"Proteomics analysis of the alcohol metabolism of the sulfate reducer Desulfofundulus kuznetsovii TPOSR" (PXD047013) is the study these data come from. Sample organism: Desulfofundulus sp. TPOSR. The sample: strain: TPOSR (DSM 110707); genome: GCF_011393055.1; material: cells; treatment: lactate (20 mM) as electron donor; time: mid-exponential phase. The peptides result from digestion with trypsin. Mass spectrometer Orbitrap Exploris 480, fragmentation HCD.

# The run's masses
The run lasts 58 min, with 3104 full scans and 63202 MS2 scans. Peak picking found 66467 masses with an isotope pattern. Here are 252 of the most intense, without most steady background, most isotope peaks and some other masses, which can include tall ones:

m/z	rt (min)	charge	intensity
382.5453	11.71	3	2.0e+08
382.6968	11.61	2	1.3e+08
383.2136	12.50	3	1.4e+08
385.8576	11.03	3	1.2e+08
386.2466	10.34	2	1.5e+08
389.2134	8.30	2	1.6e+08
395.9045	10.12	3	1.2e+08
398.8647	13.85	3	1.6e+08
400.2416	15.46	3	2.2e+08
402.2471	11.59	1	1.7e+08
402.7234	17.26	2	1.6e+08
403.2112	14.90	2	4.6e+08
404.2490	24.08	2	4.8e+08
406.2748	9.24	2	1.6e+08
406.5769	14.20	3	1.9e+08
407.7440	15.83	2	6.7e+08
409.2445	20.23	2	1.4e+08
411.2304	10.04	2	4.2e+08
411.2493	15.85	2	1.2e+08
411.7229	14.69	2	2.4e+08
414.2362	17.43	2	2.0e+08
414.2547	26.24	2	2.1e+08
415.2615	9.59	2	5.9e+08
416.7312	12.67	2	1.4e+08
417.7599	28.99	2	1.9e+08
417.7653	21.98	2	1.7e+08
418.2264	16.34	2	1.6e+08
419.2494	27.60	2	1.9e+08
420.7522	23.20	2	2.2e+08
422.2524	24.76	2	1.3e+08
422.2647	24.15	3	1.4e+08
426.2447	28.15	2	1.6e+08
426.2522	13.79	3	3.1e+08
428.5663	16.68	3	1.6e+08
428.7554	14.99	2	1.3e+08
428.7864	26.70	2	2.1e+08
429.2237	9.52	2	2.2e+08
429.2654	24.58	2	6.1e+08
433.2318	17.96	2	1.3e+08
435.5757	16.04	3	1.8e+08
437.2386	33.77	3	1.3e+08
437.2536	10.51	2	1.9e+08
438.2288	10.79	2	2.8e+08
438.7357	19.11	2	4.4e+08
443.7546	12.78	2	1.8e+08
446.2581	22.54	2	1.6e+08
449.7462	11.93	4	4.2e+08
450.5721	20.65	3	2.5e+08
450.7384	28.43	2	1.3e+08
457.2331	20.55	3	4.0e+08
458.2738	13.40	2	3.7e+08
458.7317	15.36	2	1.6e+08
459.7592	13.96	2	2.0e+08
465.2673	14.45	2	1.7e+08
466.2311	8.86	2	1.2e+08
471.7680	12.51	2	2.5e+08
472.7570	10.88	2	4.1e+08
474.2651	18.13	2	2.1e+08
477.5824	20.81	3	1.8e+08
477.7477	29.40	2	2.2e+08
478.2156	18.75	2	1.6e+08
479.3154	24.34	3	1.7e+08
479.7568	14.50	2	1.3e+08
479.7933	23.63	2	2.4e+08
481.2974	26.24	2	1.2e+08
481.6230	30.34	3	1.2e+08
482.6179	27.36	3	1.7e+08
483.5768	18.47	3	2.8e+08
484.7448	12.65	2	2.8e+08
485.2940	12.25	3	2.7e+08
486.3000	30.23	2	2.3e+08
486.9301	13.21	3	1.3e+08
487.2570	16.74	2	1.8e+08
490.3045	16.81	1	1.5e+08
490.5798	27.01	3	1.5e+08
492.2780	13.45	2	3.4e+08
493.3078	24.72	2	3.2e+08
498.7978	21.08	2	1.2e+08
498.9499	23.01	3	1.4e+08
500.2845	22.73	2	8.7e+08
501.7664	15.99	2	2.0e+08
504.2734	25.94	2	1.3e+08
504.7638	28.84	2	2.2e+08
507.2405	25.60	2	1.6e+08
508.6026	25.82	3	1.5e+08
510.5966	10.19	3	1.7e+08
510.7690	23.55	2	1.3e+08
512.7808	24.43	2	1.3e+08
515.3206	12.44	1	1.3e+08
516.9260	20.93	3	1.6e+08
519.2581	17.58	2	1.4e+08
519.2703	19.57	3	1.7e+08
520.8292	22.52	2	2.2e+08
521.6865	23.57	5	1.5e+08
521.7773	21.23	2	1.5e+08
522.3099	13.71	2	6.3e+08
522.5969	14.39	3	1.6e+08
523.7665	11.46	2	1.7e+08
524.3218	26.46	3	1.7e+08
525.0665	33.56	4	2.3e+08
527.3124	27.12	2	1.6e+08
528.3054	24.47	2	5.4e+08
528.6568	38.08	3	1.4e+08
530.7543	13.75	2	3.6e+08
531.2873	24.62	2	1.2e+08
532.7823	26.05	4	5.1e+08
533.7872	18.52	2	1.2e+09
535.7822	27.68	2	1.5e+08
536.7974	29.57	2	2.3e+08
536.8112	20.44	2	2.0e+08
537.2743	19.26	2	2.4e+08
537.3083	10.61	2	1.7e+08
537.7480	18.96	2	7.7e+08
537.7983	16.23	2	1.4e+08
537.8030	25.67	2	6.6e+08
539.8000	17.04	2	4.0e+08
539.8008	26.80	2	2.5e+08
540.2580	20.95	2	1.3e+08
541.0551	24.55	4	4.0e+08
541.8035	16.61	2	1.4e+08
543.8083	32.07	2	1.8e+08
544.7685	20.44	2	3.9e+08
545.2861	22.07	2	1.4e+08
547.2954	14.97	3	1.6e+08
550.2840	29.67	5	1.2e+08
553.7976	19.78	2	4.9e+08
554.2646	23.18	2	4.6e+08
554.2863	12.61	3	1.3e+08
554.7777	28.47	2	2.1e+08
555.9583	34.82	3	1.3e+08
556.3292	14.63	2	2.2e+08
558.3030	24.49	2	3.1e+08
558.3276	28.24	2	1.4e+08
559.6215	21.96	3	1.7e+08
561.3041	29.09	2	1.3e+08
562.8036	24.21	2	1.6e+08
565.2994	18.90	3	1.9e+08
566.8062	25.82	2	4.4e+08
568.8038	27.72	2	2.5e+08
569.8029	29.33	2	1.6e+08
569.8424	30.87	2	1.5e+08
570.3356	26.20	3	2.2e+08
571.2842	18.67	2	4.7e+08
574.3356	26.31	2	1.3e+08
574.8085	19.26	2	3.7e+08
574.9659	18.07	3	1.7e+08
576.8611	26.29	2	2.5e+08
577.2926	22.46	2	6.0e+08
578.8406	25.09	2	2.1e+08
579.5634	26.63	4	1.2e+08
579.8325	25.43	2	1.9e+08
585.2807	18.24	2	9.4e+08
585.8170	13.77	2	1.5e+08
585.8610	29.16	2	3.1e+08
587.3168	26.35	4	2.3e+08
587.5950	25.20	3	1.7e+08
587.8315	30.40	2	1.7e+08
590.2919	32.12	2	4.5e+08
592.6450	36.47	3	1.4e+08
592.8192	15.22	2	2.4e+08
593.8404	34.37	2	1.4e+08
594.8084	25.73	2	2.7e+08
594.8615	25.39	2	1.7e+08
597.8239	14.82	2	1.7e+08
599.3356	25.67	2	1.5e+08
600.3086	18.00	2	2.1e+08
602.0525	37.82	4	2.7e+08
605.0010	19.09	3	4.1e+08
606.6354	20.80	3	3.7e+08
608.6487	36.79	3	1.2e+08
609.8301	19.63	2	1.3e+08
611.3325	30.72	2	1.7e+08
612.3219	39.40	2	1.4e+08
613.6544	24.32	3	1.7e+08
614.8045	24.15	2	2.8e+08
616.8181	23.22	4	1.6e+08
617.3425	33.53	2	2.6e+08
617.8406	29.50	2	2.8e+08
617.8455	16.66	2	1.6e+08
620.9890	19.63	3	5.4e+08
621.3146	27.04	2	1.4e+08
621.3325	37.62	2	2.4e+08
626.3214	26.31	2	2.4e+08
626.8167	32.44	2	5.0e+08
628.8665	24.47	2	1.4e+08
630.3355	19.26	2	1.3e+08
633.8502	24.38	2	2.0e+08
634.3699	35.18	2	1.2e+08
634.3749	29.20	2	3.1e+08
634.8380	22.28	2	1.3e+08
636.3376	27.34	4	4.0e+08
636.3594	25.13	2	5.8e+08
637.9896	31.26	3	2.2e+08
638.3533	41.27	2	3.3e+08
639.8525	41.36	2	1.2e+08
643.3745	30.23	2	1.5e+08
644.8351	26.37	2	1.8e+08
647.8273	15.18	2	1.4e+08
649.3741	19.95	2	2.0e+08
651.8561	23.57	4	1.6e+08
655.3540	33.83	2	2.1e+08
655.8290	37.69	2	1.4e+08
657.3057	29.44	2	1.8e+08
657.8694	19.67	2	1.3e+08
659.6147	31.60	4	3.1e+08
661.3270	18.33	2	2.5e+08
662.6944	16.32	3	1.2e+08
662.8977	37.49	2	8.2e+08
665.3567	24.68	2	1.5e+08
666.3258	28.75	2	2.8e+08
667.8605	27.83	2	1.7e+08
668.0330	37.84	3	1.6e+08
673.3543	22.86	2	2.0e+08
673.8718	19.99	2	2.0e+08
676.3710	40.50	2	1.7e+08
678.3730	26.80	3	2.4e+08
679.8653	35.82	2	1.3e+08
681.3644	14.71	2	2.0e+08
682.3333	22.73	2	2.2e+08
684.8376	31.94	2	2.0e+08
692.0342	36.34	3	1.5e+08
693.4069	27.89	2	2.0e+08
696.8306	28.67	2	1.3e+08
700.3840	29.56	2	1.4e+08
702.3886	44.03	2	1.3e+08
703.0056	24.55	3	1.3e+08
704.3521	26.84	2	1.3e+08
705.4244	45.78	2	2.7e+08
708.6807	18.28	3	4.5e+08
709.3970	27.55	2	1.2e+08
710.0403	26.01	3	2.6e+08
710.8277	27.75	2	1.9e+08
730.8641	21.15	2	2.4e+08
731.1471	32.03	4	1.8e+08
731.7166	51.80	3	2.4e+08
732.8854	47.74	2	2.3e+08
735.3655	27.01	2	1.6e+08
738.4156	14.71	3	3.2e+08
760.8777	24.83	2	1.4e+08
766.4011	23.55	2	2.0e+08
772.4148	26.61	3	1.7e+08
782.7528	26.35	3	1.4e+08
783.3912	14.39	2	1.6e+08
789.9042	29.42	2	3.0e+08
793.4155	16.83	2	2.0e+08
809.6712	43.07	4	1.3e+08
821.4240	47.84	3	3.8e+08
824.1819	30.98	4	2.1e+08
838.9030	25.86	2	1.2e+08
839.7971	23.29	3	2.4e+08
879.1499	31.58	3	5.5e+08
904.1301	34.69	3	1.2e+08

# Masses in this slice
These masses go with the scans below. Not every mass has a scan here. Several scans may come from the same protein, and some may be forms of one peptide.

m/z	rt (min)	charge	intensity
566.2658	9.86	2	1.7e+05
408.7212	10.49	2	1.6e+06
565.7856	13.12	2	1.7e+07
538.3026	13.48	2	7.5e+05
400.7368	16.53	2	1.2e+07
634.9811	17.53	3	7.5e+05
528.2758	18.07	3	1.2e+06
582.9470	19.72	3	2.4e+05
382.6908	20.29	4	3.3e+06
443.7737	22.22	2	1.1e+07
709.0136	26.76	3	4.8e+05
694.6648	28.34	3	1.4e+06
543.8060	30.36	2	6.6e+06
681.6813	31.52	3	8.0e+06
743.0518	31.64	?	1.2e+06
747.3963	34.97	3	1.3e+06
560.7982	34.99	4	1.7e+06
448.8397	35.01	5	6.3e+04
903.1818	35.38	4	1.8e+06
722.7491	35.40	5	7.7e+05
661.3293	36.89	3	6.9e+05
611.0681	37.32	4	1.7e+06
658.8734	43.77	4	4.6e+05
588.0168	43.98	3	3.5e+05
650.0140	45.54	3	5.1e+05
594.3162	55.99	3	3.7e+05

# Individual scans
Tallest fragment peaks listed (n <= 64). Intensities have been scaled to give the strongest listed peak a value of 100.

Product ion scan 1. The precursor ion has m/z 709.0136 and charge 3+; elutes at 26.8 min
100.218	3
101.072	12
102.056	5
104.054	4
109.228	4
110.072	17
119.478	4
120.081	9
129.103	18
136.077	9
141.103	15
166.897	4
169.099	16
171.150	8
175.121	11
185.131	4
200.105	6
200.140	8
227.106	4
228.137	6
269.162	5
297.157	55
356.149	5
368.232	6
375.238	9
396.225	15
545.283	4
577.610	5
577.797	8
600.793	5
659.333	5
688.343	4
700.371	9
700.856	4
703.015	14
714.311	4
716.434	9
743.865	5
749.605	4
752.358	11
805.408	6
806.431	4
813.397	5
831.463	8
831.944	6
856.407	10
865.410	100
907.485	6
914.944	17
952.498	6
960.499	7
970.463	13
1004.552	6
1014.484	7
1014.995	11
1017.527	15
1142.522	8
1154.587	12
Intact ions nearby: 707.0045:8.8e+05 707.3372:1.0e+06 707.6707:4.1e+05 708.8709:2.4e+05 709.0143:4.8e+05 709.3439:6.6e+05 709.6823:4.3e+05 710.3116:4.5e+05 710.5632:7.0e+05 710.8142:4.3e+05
Fragment annotation:
175.121: y1+
375.238: y3+
716.434: y6+
831.463: y7+
960.499: y8+
1017.527: y9+
1154.587: y10+
577.797: y10++
659.333: y11++
752.358: y13++
865.410: y15++
914.944: y16++
1014.484: y18++
169.099: b2+
297.157: b3+
396.225: b4+
856.407: y15-H2O++
970.463: y17-NH3++
141.103: a2+
269.162: a3+
368.232: a4+
703.015: precursor-H2O+++
200.105: AQ internal
200.140: QV-CO internal
227.106: PE internal
228.137: QV internal
356.149: PEE internal
101.072: imm Q
102.056: imm E
110.072: imm H
136.077: imm Y
1014.995: y18++ 13C
Assignment: PAQVPEEGYHGEDIIDTVR
Match probability: 0.99
Source protein: Arginine--tRNA ligase (argS, A0A1M6KBN1, Desulfofundulus thermosubterraneus)

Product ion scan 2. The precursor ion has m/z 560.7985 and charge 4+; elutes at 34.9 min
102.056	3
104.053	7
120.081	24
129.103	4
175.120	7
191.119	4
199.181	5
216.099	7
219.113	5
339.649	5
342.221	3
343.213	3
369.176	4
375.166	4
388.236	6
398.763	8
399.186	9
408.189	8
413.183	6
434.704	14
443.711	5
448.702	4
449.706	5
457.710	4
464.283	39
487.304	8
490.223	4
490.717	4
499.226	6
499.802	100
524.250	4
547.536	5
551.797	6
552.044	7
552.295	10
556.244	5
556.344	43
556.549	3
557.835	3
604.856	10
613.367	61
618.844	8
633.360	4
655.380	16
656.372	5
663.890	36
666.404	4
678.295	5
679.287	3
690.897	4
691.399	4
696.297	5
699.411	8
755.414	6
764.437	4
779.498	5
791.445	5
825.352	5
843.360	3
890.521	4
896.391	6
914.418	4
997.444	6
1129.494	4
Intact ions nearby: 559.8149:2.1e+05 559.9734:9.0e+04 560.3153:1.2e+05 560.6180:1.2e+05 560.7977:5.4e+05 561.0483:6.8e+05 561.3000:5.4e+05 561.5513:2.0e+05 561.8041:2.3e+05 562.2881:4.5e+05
Fragment annotation:
175.120: y1+
343.213: y3+
342.221: y6++
398.763: y7++
464.283: y8++
499.802: y9++
556.344: y10++
613.367: y11++
663.890: y12++
699.411: y13++
524.250: b4+
696.297: b6+
843.360: b7+
457.710: b8++
1129.494: b10+
666.404: y6-NH3+
779.498: y7-NH3+
604.856: y11-NH3++
655.380: y12-NH3++
690.897: y13-NH3++
764.437: y14-NH3++
369.176: b3-H2O+
678.295: b6-H2O+
339.649: b6-H2O++
825.352: b7-H2O+
413.183: b7-H2O++
896.391: b8-H2O+
448.702: b8-H2O++
997.444: b9-H2O+
499.226: b9-H2O++
556.244: b10-H2O++
102.056: a1+
556.549: precursor-NH3++++
191.119: FA-CO internal
216.099: TN internal
219.113: FA internal
104.053: imm M
120.081: imm F
691.399: y13-NH3++ 13C
Assignment: EKEHGDFATNLAMLLARPAR
Match probability: 0.99
Source protein: Arginine--tRNA ligase (argS, A0A1M6KBN1, Desulfofundulus thermosubterraneus)

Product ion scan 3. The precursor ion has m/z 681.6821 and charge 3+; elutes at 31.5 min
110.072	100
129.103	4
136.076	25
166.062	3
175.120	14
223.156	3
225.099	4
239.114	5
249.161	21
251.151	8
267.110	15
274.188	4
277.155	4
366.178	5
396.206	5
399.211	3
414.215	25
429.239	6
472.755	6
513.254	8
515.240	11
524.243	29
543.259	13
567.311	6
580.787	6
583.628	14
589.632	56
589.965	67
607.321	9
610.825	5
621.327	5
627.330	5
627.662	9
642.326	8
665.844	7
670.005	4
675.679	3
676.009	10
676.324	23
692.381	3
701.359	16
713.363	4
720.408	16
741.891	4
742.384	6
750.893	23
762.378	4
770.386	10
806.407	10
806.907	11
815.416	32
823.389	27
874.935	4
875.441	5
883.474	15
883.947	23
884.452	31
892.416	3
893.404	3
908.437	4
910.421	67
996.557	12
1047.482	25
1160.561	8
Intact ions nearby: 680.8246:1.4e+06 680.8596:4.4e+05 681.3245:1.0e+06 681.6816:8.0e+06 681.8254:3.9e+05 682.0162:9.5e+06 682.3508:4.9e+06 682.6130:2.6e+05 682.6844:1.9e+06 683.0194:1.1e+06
Fragment annotation:
175.120: y1+
399.211: y3+
513.254: y4+
676.324: y5+
823.389: y6+
910.421: y7+
1047.482: y8+
524.243: y8++
1160.561: y9+
580.787: y9++
665.844: y11++
701.359: y12++
750.893: y13++
815.416: y14++
883.947: y15++
589.632: y15+++
627.330: y16+++
277.155: b2+
414.215: b3+
543.259: b4+
642.326: b5+
713.363: b6+
770.386: b7+
883.474: b8+
996.557: b9+
567.311: b10++
610.825: b11++
892.416: y7-H2O+
515.240: y8-H2O++
741.891: y13-H2O++
742.384: y13-NH3++
806.407: y14-H2O++
806.907: y14-NH3++
874.935: y15-H2O++
396.206: b3-H2O+
249.161: a2+
675.679: precursor-H2O+++
676.009: precursor-NH3+++
223.156: LH-CO internal
225.099: HS internal
239.114: HE-CO internal
251.151: LH internal
267.110: HE internal
366.178: HEV internal
110.072: imm H
136.076: imm Y
589.965: y15+++ 13C
627.662: y16+++ 13C
875.441: y15-H2O++ 13C
884.452: y15++ 13C
Assignment: YLHEVAGLLHSFYNSHR
Match probability: 0.99
Source protein: Arginine--tRNA ligase (argS, A0A1M6KBN1, Desulfofundulus thermosubterraneus)

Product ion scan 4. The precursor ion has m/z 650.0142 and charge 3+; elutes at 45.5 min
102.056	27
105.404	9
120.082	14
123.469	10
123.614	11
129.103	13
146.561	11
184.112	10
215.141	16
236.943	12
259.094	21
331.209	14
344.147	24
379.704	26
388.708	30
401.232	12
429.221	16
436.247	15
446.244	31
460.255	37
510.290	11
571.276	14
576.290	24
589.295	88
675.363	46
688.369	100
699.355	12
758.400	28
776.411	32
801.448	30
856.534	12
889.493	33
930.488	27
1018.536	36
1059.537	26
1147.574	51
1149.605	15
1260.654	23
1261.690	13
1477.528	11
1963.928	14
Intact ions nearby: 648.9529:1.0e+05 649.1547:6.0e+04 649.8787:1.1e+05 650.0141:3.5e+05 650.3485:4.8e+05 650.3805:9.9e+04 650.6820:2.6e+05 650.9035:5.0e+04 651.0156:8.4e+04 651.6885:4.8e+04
Fragment annotation:
331.209: y3+
460.255: y4+
589.295: y5+
688.369: y6+
801.448: y7+
401.232: y7++
930.488: y8+
1059.537: y9+
429.221: b4+
576.290: b5+
675.363: b6+
776.411: b7+
388.708: b7++
889.493: b8+
1018.536: b9+
1147.574: b10+
1260.654: b11+
571.276: y5-H2O+
758.400: b7-H2O+
379.704: b7-H2O++
436.247: b8-H2O++
215.141: TL internal
259.094: EE internal
102.056: imm E
120.082: imm F
Assignment: RSGQFVTLEELVEEVGR
Match probability: 0.99
Source protein: Arginine--tRNA ligase (argS, A0A1M6KBN1, Desulfofundulus thermosubterraneus)

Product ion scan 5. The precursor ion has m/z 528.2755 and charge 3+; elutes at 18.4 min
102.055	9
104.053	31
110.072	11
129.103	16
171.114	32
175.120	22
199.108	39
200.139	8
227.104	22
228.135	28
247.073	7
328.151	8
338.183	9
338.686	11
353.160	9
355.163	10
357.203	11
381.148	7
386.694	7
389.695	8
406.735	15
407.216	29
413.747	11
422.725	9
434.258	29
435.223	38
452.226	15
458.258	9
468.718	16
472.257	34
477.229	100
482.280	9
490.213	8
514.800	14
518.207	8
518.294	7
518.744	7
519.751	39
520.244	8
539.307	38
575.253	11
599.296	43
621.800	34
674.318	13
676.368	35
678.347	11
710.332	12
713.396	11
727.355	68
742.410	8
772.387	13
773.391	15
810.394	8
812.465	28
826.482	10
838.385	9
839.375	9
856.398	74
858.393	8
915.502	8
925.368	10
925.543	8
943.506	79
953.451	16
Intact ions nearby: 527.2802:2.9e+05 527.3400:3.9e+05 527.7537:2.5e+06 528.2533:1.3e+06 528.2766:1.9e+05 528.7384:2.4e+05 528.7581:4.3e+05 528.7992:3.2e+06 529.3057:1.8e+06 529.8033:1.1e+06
Fragment annotation:
175.120: y1+
482.280: y4+
539.307: y5+
676.368: y6+
338.686: y6++
407.216: y7++
621.800: y11++
678.347: y12++
228.135: b2+
519.751: y10-H2O++
520.244: y10-NH3++
200.139: a2+
110.072: imm H
Assignment: INIWGADHHGHVAR
Match probability: 0.99
Source protein: Arginine--tRNA ligase (argS, A0A1M6KBN1, Desulfofundulus thermosubterraneus)

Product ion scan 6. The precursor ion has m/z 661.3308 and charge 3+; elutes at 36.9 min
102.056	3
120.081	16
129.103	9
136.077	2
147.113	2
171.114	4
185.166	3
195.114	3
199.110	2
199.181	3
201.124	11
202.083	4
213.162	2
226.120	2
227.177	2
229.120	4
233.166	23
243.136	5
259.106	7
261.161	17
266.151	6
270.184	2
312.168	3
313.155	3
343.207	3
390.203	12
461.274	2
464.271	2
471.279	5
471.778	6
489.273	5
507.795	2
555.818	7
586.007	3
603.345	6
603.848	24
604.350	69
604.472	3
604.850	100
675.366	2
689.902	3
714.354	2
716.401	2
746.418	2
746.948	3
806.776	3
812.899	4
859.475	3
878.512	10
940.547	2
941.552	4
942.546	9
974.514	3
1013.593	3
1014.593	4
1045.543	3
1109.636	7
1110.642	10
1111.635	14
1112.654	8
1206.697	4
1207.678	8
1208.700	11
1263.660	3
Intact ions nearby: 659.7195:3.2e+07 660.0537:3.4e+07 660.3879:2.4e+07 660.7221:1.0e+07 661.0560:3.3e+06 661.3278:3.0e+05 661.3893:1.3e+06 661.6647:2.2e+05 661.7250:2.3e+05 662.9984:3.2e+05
Fragment annotation:
147.113: y1+
859.475: y7+
974.514: y8+
1045.543: y9+
1263.660: y11+
812.899: y14++
202.083: b2+
259.106: b3+
129.103: y1-H2O+
120.081: imm F
136.077: imm Y
Assignment: SNGVPTYFAADIAYHLDK
Match probability: 0.90
Source protein: Arginine--tRNA ligase (argS, A0A1M6KBN1, Desulfofundulus thermosubterraneus)

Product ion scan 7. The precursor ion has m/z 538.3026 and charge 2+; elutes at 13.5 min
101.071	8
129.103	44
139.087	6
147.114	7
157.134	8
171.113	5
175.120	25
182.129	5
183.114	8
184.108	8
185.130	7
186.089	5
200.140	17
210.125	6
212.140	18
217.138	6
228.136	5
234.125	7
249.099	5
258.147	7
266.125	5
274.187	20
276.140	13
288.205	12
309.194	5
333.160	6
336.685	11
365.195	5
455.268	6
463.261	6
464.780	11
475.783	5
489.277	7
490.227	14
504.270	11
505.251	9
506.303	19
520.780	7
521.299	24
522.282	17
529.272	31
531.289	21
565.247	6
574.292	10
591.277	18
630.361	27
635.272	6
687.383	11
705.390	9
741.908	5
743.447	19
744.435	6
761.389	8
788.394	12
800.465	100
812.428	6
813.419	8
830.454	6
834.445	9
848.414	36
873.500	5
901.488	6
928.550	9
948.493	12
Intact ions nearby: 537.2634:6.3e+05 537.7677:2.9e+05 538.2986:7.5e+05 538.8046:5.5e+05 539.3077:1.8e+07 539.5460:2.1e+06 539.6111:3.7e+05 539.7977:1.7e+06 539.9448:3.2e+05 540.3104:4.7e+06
Fragment annotation:
175.120: y1+
274.187: y2+
531.289: y4+
630.361: y5+
743.447: y6+
800.465: y7+
928.550: y8+
464.780: y8++
276.140: b2+
333.160: b3+
901.488: b8+
212.140: b2-CH4SO+
506.303: precursor-CH4SO++
101.071: imm Q
Assignment: M(ox)KGIVQEVR
Match probability: 0.50
Alternative assignments: M(ox)KGLVQEVR, probability 0.50
Source protein: Arginine--tRNA ligase (argS, A0A1M6KBN1, Desulfofundulus thermosubterraneus)

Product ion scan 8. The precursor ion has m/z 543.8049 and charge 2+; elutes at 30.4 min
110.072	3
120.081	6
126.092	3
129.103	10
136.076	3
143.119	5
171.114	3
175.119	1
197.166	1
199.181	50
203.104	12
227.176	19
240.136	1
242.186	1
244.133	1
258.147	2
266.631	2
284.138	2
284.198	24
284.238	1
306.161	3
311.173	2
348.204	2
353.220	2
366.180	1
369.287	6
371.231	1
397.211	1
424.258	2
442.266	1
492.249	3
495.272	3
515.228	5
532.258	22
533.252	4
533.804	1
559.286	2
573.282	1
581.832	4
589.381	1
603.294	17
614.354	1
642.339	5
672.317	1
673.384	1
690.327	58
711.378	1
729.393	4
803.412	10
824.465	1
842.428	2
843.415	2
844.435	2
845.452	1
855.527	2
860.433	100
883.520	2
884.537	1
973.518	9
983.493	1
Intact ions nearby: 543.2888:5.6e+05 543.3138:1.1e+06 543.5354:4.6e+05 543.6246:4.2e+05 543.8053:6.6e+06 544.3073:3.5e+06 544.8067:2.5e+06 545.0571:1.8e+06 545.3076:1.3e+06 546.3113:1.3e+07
Fragment annotation:
306.161: y2+
532.258: y4+
603.294: y5+
690.327: y6+
803.412: y7+
860.433: y8+
973.518: y9+
227.176: b2+
284.198: b3+
515.228: y4-NH3+
672.317: y6-H2O+
842.428: y8-H2O+
843.415: y8-NH3+
199.181: a2+
143.119: LG-CO internal
171.114: LG internal
240.136: GLS-H2O internal
258.147: GLS internal
371.231: LGLS internal
Assignment: LLGLSAPERM
Match probability: 0.99
Source protein: Arginine--tRNA ligase (argS, A0A1M6KBN1, Desulfofundulus thermosubterraneus)

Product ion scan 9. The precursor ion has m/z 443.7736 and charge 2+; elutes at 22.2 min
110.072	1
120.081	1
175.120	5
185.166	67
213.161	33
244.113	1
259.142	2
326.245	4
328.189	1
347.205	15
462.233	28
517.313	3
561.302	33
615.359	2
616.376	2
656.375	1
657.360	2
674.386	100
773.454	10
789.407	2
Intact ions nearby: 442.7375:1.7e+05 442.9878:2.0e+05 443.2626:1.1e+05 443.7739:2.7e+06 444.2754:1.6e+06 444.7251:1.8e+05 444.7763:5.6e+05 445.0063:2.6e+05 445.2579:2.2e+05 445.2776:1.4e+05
Fragment annotation:
175.120: y1+
347.205: y3+
462.233: y4+
561.302: y5+
674.386: y6+
773.454: y7+
213.161: b2+
326.245: b3+
259.142: y2-NH3+
656.375: y6-H2O+
657.360: y6-NH3+
185.166: a2+
328.189: LVD internal
Assignment: LVLVDATR
Match probability: 0.99
Source protein: Arginine--tRNA ligase (argS, A0A1M6KBN1, Desulfofundulus thermosubterraneus)

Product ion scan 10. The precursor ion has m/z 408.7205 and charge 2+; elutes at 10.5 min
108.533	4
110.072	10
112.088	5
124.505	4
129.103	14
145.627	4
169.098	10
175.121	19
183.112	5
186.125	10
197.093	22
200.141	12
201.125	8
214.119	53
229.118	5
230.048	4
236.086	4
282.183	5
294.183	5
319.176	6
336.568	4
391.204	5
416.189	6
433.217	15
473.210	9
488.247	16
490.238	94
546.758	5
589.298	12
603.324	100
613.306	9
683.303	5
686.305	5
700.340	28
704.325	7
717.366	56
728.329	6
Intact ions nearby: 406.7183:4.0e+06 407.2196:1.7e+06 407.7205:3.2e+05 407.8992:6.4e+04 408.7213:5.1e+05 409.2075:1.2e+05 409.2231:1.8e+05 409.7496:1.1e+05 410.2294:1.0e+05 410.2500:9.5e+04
Fragment annotation:
175.121: y1+
319.176: y3+
433.217: y4+
490.238: y5+
603.324: y6+
717.366: y7+
214.119: b2+
416.189: y4-NH3+
473.210: y5-NH3+
700.340: y7-NH3+
197.093: b2-NH3+
186.125: a2+
112.088: imm R-NH3
Assignment: VNLGNGSR
Match probability: 0.99
Source protein: Arginine--tRNA ligase (argS, A0A1M6KBN1, Desulfofundulus thermosubterraneus)

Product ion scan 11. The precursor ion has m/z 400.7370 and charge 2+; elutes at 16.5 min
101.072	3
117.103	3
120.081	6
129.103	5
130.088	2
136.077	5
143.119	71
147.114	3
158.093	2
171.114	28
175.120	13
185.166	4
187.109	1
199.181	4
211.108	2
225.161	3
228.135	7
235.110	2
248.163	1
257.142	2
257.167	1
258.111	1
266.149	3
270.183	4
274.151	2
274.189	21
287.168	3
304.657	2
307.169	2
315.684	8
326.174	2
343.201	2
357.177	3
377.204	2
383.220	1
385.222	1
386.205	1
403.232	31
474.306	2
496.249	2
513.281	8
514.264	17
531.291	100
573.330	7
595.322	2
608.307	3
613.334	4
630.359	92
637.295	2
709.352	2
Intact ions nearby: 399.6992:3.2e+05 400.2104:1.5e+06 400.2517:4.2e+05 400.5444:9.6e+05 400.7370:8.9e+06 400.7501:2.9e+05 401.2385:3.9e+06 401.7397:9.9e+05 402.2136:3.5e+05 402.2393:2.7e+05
Fragment annotation:
175.120: y1+
274.189: y2+
403.232: y3+
531.291: y4+
266.149: y4++
630.359: y5+
315.684: y5++
171.114: b2+
270.183: b3+
158.093: y1-NH3+
385.222: y3-H2O+
386.205: y3-NH3+
513.281: y4-H2O+
514.264: y4-NH3+
257.142: y4-H2O++
613.334: y5-NH3+
307.169: y5-NH3++
143.119: a2+
228.135: VQ internal
258.111: QE internal
357.177: VQE internal
101.072: imm Q
Assignment: GIVQEVR
Match probability: 0.35
Alternative assignments: GLVQEVR, probability 0.35
Source protein: Arginine--tRNA ligase (argS, A0A1M6KBN1, Desulfofundulus thermosubterraneus), if the peptide is right

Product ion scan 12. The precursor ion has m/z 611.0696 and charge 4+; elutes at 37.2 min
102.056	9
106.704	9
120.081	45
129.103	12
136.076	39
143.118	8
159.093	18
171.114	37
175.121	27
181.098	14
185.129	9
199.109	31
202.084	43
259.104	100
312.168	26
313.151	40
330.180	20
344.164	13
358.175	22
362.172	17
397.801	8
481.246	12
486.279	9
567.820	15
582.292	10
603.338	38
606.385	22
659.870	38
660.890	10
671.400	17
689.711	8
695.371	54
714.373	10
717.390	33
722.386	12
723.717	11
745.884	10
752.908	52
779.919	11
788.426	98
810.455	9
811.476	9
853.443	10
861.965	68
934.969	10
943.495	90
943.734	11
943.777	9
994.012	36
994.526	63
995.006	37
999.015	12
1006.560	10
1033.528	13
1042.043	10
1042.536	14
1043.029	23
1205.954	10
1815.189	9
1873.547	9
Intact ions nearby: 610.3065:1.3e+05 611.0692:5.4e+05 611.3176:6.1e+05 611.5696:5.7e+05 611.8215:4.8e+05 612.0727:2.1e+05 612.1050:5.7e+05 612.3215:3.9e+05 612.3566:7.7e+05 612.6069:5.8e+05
Compared with scan 6, this peptide measures about 459.28 Da heavier. Recurring here: that scan's b2+ and b3+. Shifted by that mass, divided by the ion's charge: scan 6's y1+ to 606.385 (y4+ here), y14++ to 1042.536 (y17++ here).
Fragment annotation:
175.121: y1+
606.385: y4+
486.279: y7++
567.820: y8++
603.338: y9++
659.870: y10++
717.390: y11++
752.908: y12++
788.426: y13++
861.965: y14++
943.495: y15++
994.012: y16++
1042.536: y17++
695.371: y17+++
202.084: b2+
259.104: b3+
358.175: b4+
779.919: y13-NH3++
853.443: y14-NH3++
934.969: y15-NH3++
1033.528: y17-H2O++
330.180: a4+
171.114: PT-CO internal
181.098: PT-H2O internal
185.129: IA internal
199.109: PT internal
344.164: PTY-H2O internal
362.172: PTY internal
120.081: imm F
136.076: imm Y
1043.029: y17++ 13C
Assignment: SNGVPTYFAADIAYHLDKFRR
Match probability: 0.99
Source protein: Arginine--tRNA ligase (argS, A0A1M6KBN1, Desulfofundulus thermosubterraneus)

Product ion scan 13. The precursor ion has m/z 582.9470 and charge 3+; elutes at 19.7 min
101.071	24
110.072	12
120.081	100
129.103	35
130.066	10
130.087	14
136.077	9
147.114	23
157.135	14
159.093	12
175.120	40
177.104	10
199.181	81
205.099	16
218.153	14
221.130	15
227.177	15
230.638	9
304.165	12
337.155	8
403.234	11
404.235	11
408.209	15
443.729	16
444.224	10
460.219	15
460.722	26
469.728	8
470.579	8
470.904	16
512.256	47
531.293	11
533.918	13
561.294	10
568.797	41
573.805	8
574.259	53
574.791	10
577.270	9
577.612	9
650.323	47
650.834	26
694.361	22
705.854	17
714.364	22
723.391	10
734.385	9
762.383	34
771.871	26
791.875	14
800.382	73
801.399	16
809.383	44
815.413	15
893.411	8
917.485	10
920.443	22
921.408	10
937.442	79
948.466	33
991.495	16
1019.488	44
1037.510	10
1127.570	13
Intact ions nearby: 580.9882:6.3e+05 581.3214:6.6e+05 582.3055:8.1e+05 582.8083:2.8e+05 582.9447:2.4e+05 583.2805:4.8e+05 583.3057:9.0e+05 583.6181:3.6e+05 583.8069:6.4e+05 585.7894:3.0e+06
Fragment annotation:
175.120: y1+
230.638: y3++
815.413: y6+
408.209: y6++
443.729: y7++
512.256: y8++
568.797: y9++
650.323: y10++
714.364: y11++
771.871: y12++
800.382: y13++
205.099: b2+
705.854: y11-NH3++
791.875: y13-NH3++
177.104: a2+
577.270: precursor-NH3+++
101.071: imm Q
110.072: imm H
120.081: imm F
136.077: imm Y
Assignment: FGDQYLHAPED(me)ERR
Match probability: 0.55
Alternative assignments: FGDQYLHAPE(me)DERR, probability 0.25; FGDQYLHAPEDE(me)RR, probability 0.05
Source protein: Arginine--tRNA ligase (argS, A0A1M6KBN1, Desulfofundulus thermosubterraneus)

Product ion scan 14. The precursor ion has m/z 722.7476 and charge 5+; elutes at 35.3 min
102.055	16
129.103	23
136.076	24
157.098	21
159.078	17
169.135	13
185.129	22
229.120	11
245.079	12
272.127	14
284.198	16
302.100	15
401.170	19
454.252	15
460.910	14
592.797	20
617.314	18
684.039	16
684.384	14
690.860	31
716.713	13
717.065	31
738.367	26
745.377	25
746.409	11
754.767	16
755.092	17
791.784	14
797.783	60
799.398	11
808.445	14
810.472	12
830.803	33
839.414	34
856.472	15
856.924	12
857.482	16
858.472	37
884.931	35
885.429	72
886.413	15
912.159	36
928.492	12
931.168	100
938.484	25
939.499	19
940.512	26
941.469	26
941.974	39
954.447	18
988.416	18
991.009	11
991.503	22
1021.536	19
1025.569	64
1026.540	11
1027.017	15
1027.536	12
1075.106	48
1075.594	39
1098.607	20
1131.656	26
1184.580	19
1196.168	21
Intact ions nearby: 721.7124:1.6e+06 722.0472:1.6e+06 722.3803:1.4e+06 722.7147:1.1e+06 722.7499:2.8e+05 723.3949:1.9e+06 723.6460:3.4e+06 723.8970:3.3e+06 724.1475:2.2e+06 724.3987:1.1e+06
Fragment annotation:
454.252: y4+
617.314: y5+
745.377: y6+
858.472: y7+
1021.536: y8+
1184.580: y9+
592.797: y9++
690.860: y11++
460.910: y11+++
159.078: b2+
988.416: b9+
102.055: imm E
136.076: imm Y
Assignment: SADSHLDFDLDLAKEQSNENPVYYIQYAHAR
Match probability: 0.90
Source protein: Arginine--tRNA ligase (argS, A0A1M6KBN1, Desulfofundulus thermosubterraneus)

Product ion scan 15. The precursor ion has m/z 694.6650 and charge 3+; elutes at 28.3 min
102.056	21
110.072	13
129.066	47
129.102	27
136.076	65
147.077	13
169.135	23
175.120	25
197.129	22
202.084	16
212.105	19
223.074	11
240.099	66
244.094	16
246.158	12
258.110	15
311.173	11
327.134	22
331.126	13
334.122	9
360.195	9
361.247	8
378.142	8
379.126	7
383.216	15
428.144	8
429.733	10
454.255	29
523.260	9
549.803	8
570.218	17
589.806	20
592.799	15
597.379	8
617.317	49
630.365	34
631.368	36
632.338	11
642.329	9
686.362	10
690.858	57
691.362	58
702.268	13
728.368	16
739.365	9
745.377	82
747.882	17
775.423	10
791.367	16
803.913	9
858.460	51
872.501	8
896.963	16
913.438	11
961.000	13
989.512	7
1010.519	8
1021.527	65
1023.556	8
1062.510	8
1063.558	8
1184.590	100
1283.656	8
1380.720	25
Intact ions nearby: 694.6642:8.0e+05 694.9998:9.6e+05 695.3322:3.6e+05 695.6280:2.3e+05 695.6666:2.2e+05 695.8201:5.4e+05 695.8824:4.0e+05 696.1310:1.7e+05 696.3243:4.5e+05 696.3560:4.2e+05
Compared with scan 14, this peptide measures about 1527.73 Da lighter. The peaks in common include that scan's y4+, y5+, y6+, y7+, y8+, y9+, y9++ and y11++.
Fragment annotation:
175.120: y1+
246.158: y2+
383.216: y3+
454.255: y4+
617.317: y5+
745.377: y6+
858.460: y7+
429.733: y7++
1021.527: y8+
1184.590: y9+
592.799: y9++
1283.656: y10+
642.329: y10++
1380.720: y11+
690.858: y11++
747.882: y12++
258.110: b2+
702.268: b6+
739.365: y12-NH3++
240.099: b2-H2O+
327.134: b3-H2O+
570.218: b5-H2O+
102.056: a1+
169.135: PV-CO internal
197.129: PV internal
202.084: SN internal
212.105: NP internal
244.094: NE internal
311.173: NPV internal
331.126: SNE internal
360.195: PVY internal
523.260: PVYY internal
110.072: imm H
136.076: imm Y
691.362: y11++ 13C
Assignment: EQSNENPVYYIQYAHAR
Match probability: 0.99
Source protein: Arginine--tRNA ligase (argS, A0A1M6KBN1, Desulfofundulus thermosubterraneus)

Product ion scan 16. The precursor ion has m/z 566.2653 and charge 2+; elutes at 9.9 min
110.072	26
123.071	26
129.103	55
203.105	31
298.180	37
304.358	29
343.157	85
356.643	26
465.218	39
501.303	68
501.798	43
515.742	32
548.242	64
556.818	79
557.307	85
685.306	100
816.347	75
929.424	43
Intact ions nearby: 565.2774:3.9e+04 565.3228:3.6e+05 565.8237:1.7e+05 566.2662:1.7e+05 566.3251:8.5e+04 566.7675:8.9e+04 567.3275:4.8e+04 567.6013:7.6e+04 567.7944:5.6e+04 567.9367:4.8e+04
Fragment annotation:
548.242: y5+
685.306: y6+
343.157: y6++
816.347: y7+
929.424: y8+
465.218: y8++
515.742: y9++
203.105: b2+
298.180: b3-H2O+
110.072: imm H
Assignment: TTLMHNDSGR
Match probability: 0.99
Source protein: Phosphoribosylformylglycinamidine synthase subunit PurQ (purQ, A0A1M6J4J2, Desulfofundulus thermosubterraneus)

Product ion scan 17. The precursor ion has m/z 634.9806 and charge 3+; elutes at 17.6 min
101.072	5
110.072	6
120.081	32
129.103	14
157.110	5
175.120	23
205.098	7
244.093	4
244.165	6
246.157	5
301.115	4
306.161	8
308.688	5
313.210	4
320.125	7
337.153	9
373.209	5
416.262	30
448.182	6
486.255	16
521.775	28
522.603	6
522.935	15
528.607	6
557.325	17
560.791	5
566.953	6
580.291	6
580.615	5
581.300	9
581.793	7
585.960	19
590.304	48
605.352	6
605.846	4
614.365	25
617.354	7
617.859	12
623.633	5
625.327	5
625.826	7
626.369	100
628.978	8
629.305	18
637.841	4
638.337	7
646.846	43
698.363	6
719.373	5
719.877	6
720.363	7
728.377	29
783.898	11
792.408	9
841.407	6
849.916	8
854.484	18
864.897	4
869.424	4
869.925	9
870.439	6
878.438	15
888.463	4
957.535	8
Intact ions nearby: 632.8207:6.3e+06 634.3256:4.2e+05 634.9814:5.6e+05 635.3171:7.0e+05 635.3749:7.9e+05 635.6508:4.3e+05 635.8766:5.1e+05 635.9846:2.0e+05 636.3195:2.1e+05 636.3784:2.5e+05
Fragment annotation: none
Assignment: unidentified

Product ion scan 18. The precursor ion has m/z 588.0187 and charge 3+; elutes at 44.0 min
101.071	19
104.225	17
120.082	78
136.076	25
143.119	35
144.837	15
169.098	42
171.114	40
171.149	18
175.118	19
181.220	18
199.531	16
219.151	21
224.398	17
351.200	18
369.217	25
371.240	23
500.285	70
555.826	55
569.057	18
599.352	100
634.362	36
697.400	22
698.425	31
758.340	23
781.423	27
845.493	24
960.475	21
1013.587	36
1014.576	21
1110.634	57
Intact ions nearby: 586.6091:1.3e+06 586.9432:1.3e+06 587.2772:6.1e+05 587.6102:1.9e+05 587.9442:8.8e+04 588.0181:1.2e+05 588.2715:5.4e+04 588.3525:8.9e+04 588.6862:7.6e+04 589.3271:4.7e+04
Fragment annotation:
175.118: y1+
371.240: y3+
500.285: y4+
599.352: y5+
698.425: y6+
845.493: y7+
1013.587: y9+
1110.634: y10+
555.826: y10++
171.114: b2+
143.119: a2+
169.098: PA internal
369.217: PAVT internal
120.082: imm F
Assignment: GLLPAVTPPAFVVEVPR
Match probability: 0.99
Source protein: Arginine--tRNA ligase (argS, A0A1M6KBN1, Desulfofundulus thermosubterraneus)

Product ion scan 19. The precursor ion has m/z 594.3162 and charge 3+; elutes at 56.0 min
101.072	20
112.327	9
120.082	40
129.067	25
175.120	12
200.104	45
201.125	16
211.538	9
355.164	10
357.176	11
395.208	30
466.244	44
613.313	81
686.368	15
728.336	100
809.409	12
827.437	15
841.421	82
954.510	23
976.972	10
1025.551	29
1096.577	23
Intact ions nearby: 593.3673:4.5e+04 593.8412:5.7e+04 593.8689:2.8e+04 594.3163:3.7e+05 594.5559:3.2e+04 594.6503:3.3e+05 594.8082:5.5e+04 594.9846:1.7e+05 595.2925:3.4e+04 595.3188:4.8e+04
Fragment annotation:
175.120: y1+
395.208: y3+
466.244: y4+
613.313: y5+
728.336: y6+
841.421: y7+
954.510: y8+
1025.551: y9+
1096.577: y10+
129.067: b2+
200.104: b3+
827.437: b10+
809.409: b10-H2O+
101.072: a2+
201.125: SI internal
357.176: ALGD internal
120.082: imm F
Assignment: GAALGDSIAAILDFAGYR
Match probability: 0.99
Source protein: Arginine--tRNA ligase (argS, A0A1M6KBN1, Desulfofundulus thermosubterraneus)

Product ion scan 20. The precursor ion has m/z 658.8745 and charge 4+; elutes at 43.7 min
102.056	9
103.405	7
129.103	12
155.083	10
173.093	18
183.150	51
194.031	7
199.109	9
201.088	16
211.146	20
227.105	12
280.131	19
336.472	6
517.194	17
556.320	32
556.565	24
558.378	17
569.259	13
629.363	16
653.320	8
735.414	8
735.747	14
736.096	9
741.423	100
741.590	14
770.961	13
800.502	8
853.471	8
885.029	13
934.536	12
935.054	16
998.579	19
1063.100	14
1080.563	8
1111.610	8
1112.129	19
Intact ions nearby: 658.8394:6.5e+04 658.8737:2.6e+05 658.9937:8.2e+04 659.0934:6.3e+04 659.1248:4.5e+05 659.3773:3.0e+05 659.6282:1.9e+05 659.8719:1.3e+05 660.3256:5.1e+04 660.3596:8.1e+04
Fragment annotation:
558.378: y5+
800.502: y7+
629.363: y11++
770.961: y14++
885.029: y16++
934.536: y17++
998.579: y18++
1063.100: y19++
1111.610: y20++
741.423: y20+++
201.088: b2+
129.103: y1-H2O+
280.131: b3-H2O+
102.056: a1+
173.093: a2+
183.150: PL-CO internal
199.109: PE-CO internal
211.146: PL internal
227.105: PE internal
569.259: PEQVD internal
Assignment: EAPLPEQVDLGLLKEEAELALARK
Match probability: 0.90
Source protein: Arginine--tRNA ligase (argS, A0A1M6KBN1, Desulfofundulus thermosubterraneus)

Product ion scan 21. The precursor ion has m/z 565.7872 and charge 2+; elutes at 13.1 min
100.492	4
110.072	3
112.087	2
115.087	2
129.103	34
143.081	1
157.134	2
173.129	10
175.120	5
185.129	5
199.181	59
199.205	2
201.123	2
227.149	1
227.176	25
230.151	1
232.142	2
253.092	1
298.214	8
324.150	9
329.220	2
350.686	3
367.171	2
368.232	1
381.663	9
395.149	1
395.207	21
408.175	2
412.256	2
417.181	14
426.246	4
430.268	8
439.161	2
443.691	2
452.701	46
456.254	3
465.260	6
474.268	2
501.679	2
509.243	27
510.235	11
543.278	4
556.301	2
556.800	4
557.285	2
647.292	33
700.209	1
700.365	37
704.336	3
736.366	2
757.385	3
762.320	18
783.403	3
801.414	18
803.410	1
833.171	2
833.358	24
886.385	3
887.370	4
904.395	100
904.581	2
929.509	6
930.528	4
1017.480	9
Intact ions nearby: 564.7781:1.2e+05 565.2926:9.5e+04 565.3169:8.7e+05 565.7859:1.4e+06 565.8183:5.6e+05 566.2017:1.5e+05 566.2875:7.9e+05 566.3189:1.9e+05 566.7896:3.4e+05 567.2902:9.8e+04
Fragment annotation: none
Assignment: not identified

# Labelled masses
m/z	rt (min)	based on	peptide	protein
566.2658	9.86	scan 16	TTLMHNDSGR	purQ
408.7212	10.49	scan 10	VNLGNGSR	argS
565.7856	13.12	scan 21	unassigned	-
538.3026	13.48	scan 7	M(ox)KGIVQEVR (I or L uncertain)	argS
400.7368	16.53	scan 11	GIVQEVR (only a guess)	argS, if the peptide is right
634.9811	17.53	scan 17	unassigned	-
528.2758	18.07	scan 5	INIWGADHHGHVAR	argS
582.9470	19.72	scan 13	FGDQYLHAPED(me)ERR (site uncertain)	argS
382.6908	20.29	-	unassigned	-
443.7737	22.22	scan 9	LVLVDATR	argS
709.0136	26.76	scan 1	PAQVPEEGYHGEDIIDTVR	argS
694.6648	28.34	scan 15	EQSNENPVYYIQYAHAR	argS
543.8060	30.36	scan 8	LLGLSAPERM	argS
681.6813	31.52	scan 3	YLHEVAGLLHSFYNSHR	argS
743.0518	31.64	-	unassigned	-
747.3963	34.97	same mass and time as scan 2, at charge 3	EKEHGDFATNLAMLLARPAR	argS
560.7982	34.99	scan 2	EKEHGDFATNLAMLLARPAR	argS
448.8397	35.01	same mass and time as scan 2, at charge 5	EKEHGDFATNLAMLLARPAR	argS
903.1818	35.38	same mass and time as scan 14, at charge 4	SADSHLDFDLDLAKEQSNENPVYYIQYAHAR	argS
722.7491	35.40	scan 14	SADSHLDFDLDLAKEQSNENPVYYIQYAHAR	argS
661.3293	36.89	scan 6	SNGVPTYFAADIAYHLDK	argS
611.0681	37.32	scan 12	SNGVPTYFAADIAYHLDKFRR	argS
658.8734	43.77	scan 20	EAPLPEQVDLGLLKEEAELALARK	argS
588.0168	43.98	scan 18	GLLPAVTPPAFVVEVPR	argS
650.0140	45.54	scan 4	RSGQFVTLEELVEEVGR	argS
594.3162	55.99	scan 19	GAALGDSIAAILDFAGYR	argS

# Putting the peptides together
- Scans 1, 2, 3, 4, 5, 6, 7, 8, 9, 10, 12, 13, 14, 15, 18, 19 and 20: 17 peptides of Arginine--tRNA ligase (argS, A0A1M6KBN1, Desulfofundulus thermosubterraneus). These scans cover residues 1-9, 27-63, 121-128, 149-166, 198-216, 222-235, 314-334, 340-353, 390-406, 417-447, 458-481, 504-520, 533-540 and 549-558 of its 558 residues. Scan 11 may belong here too.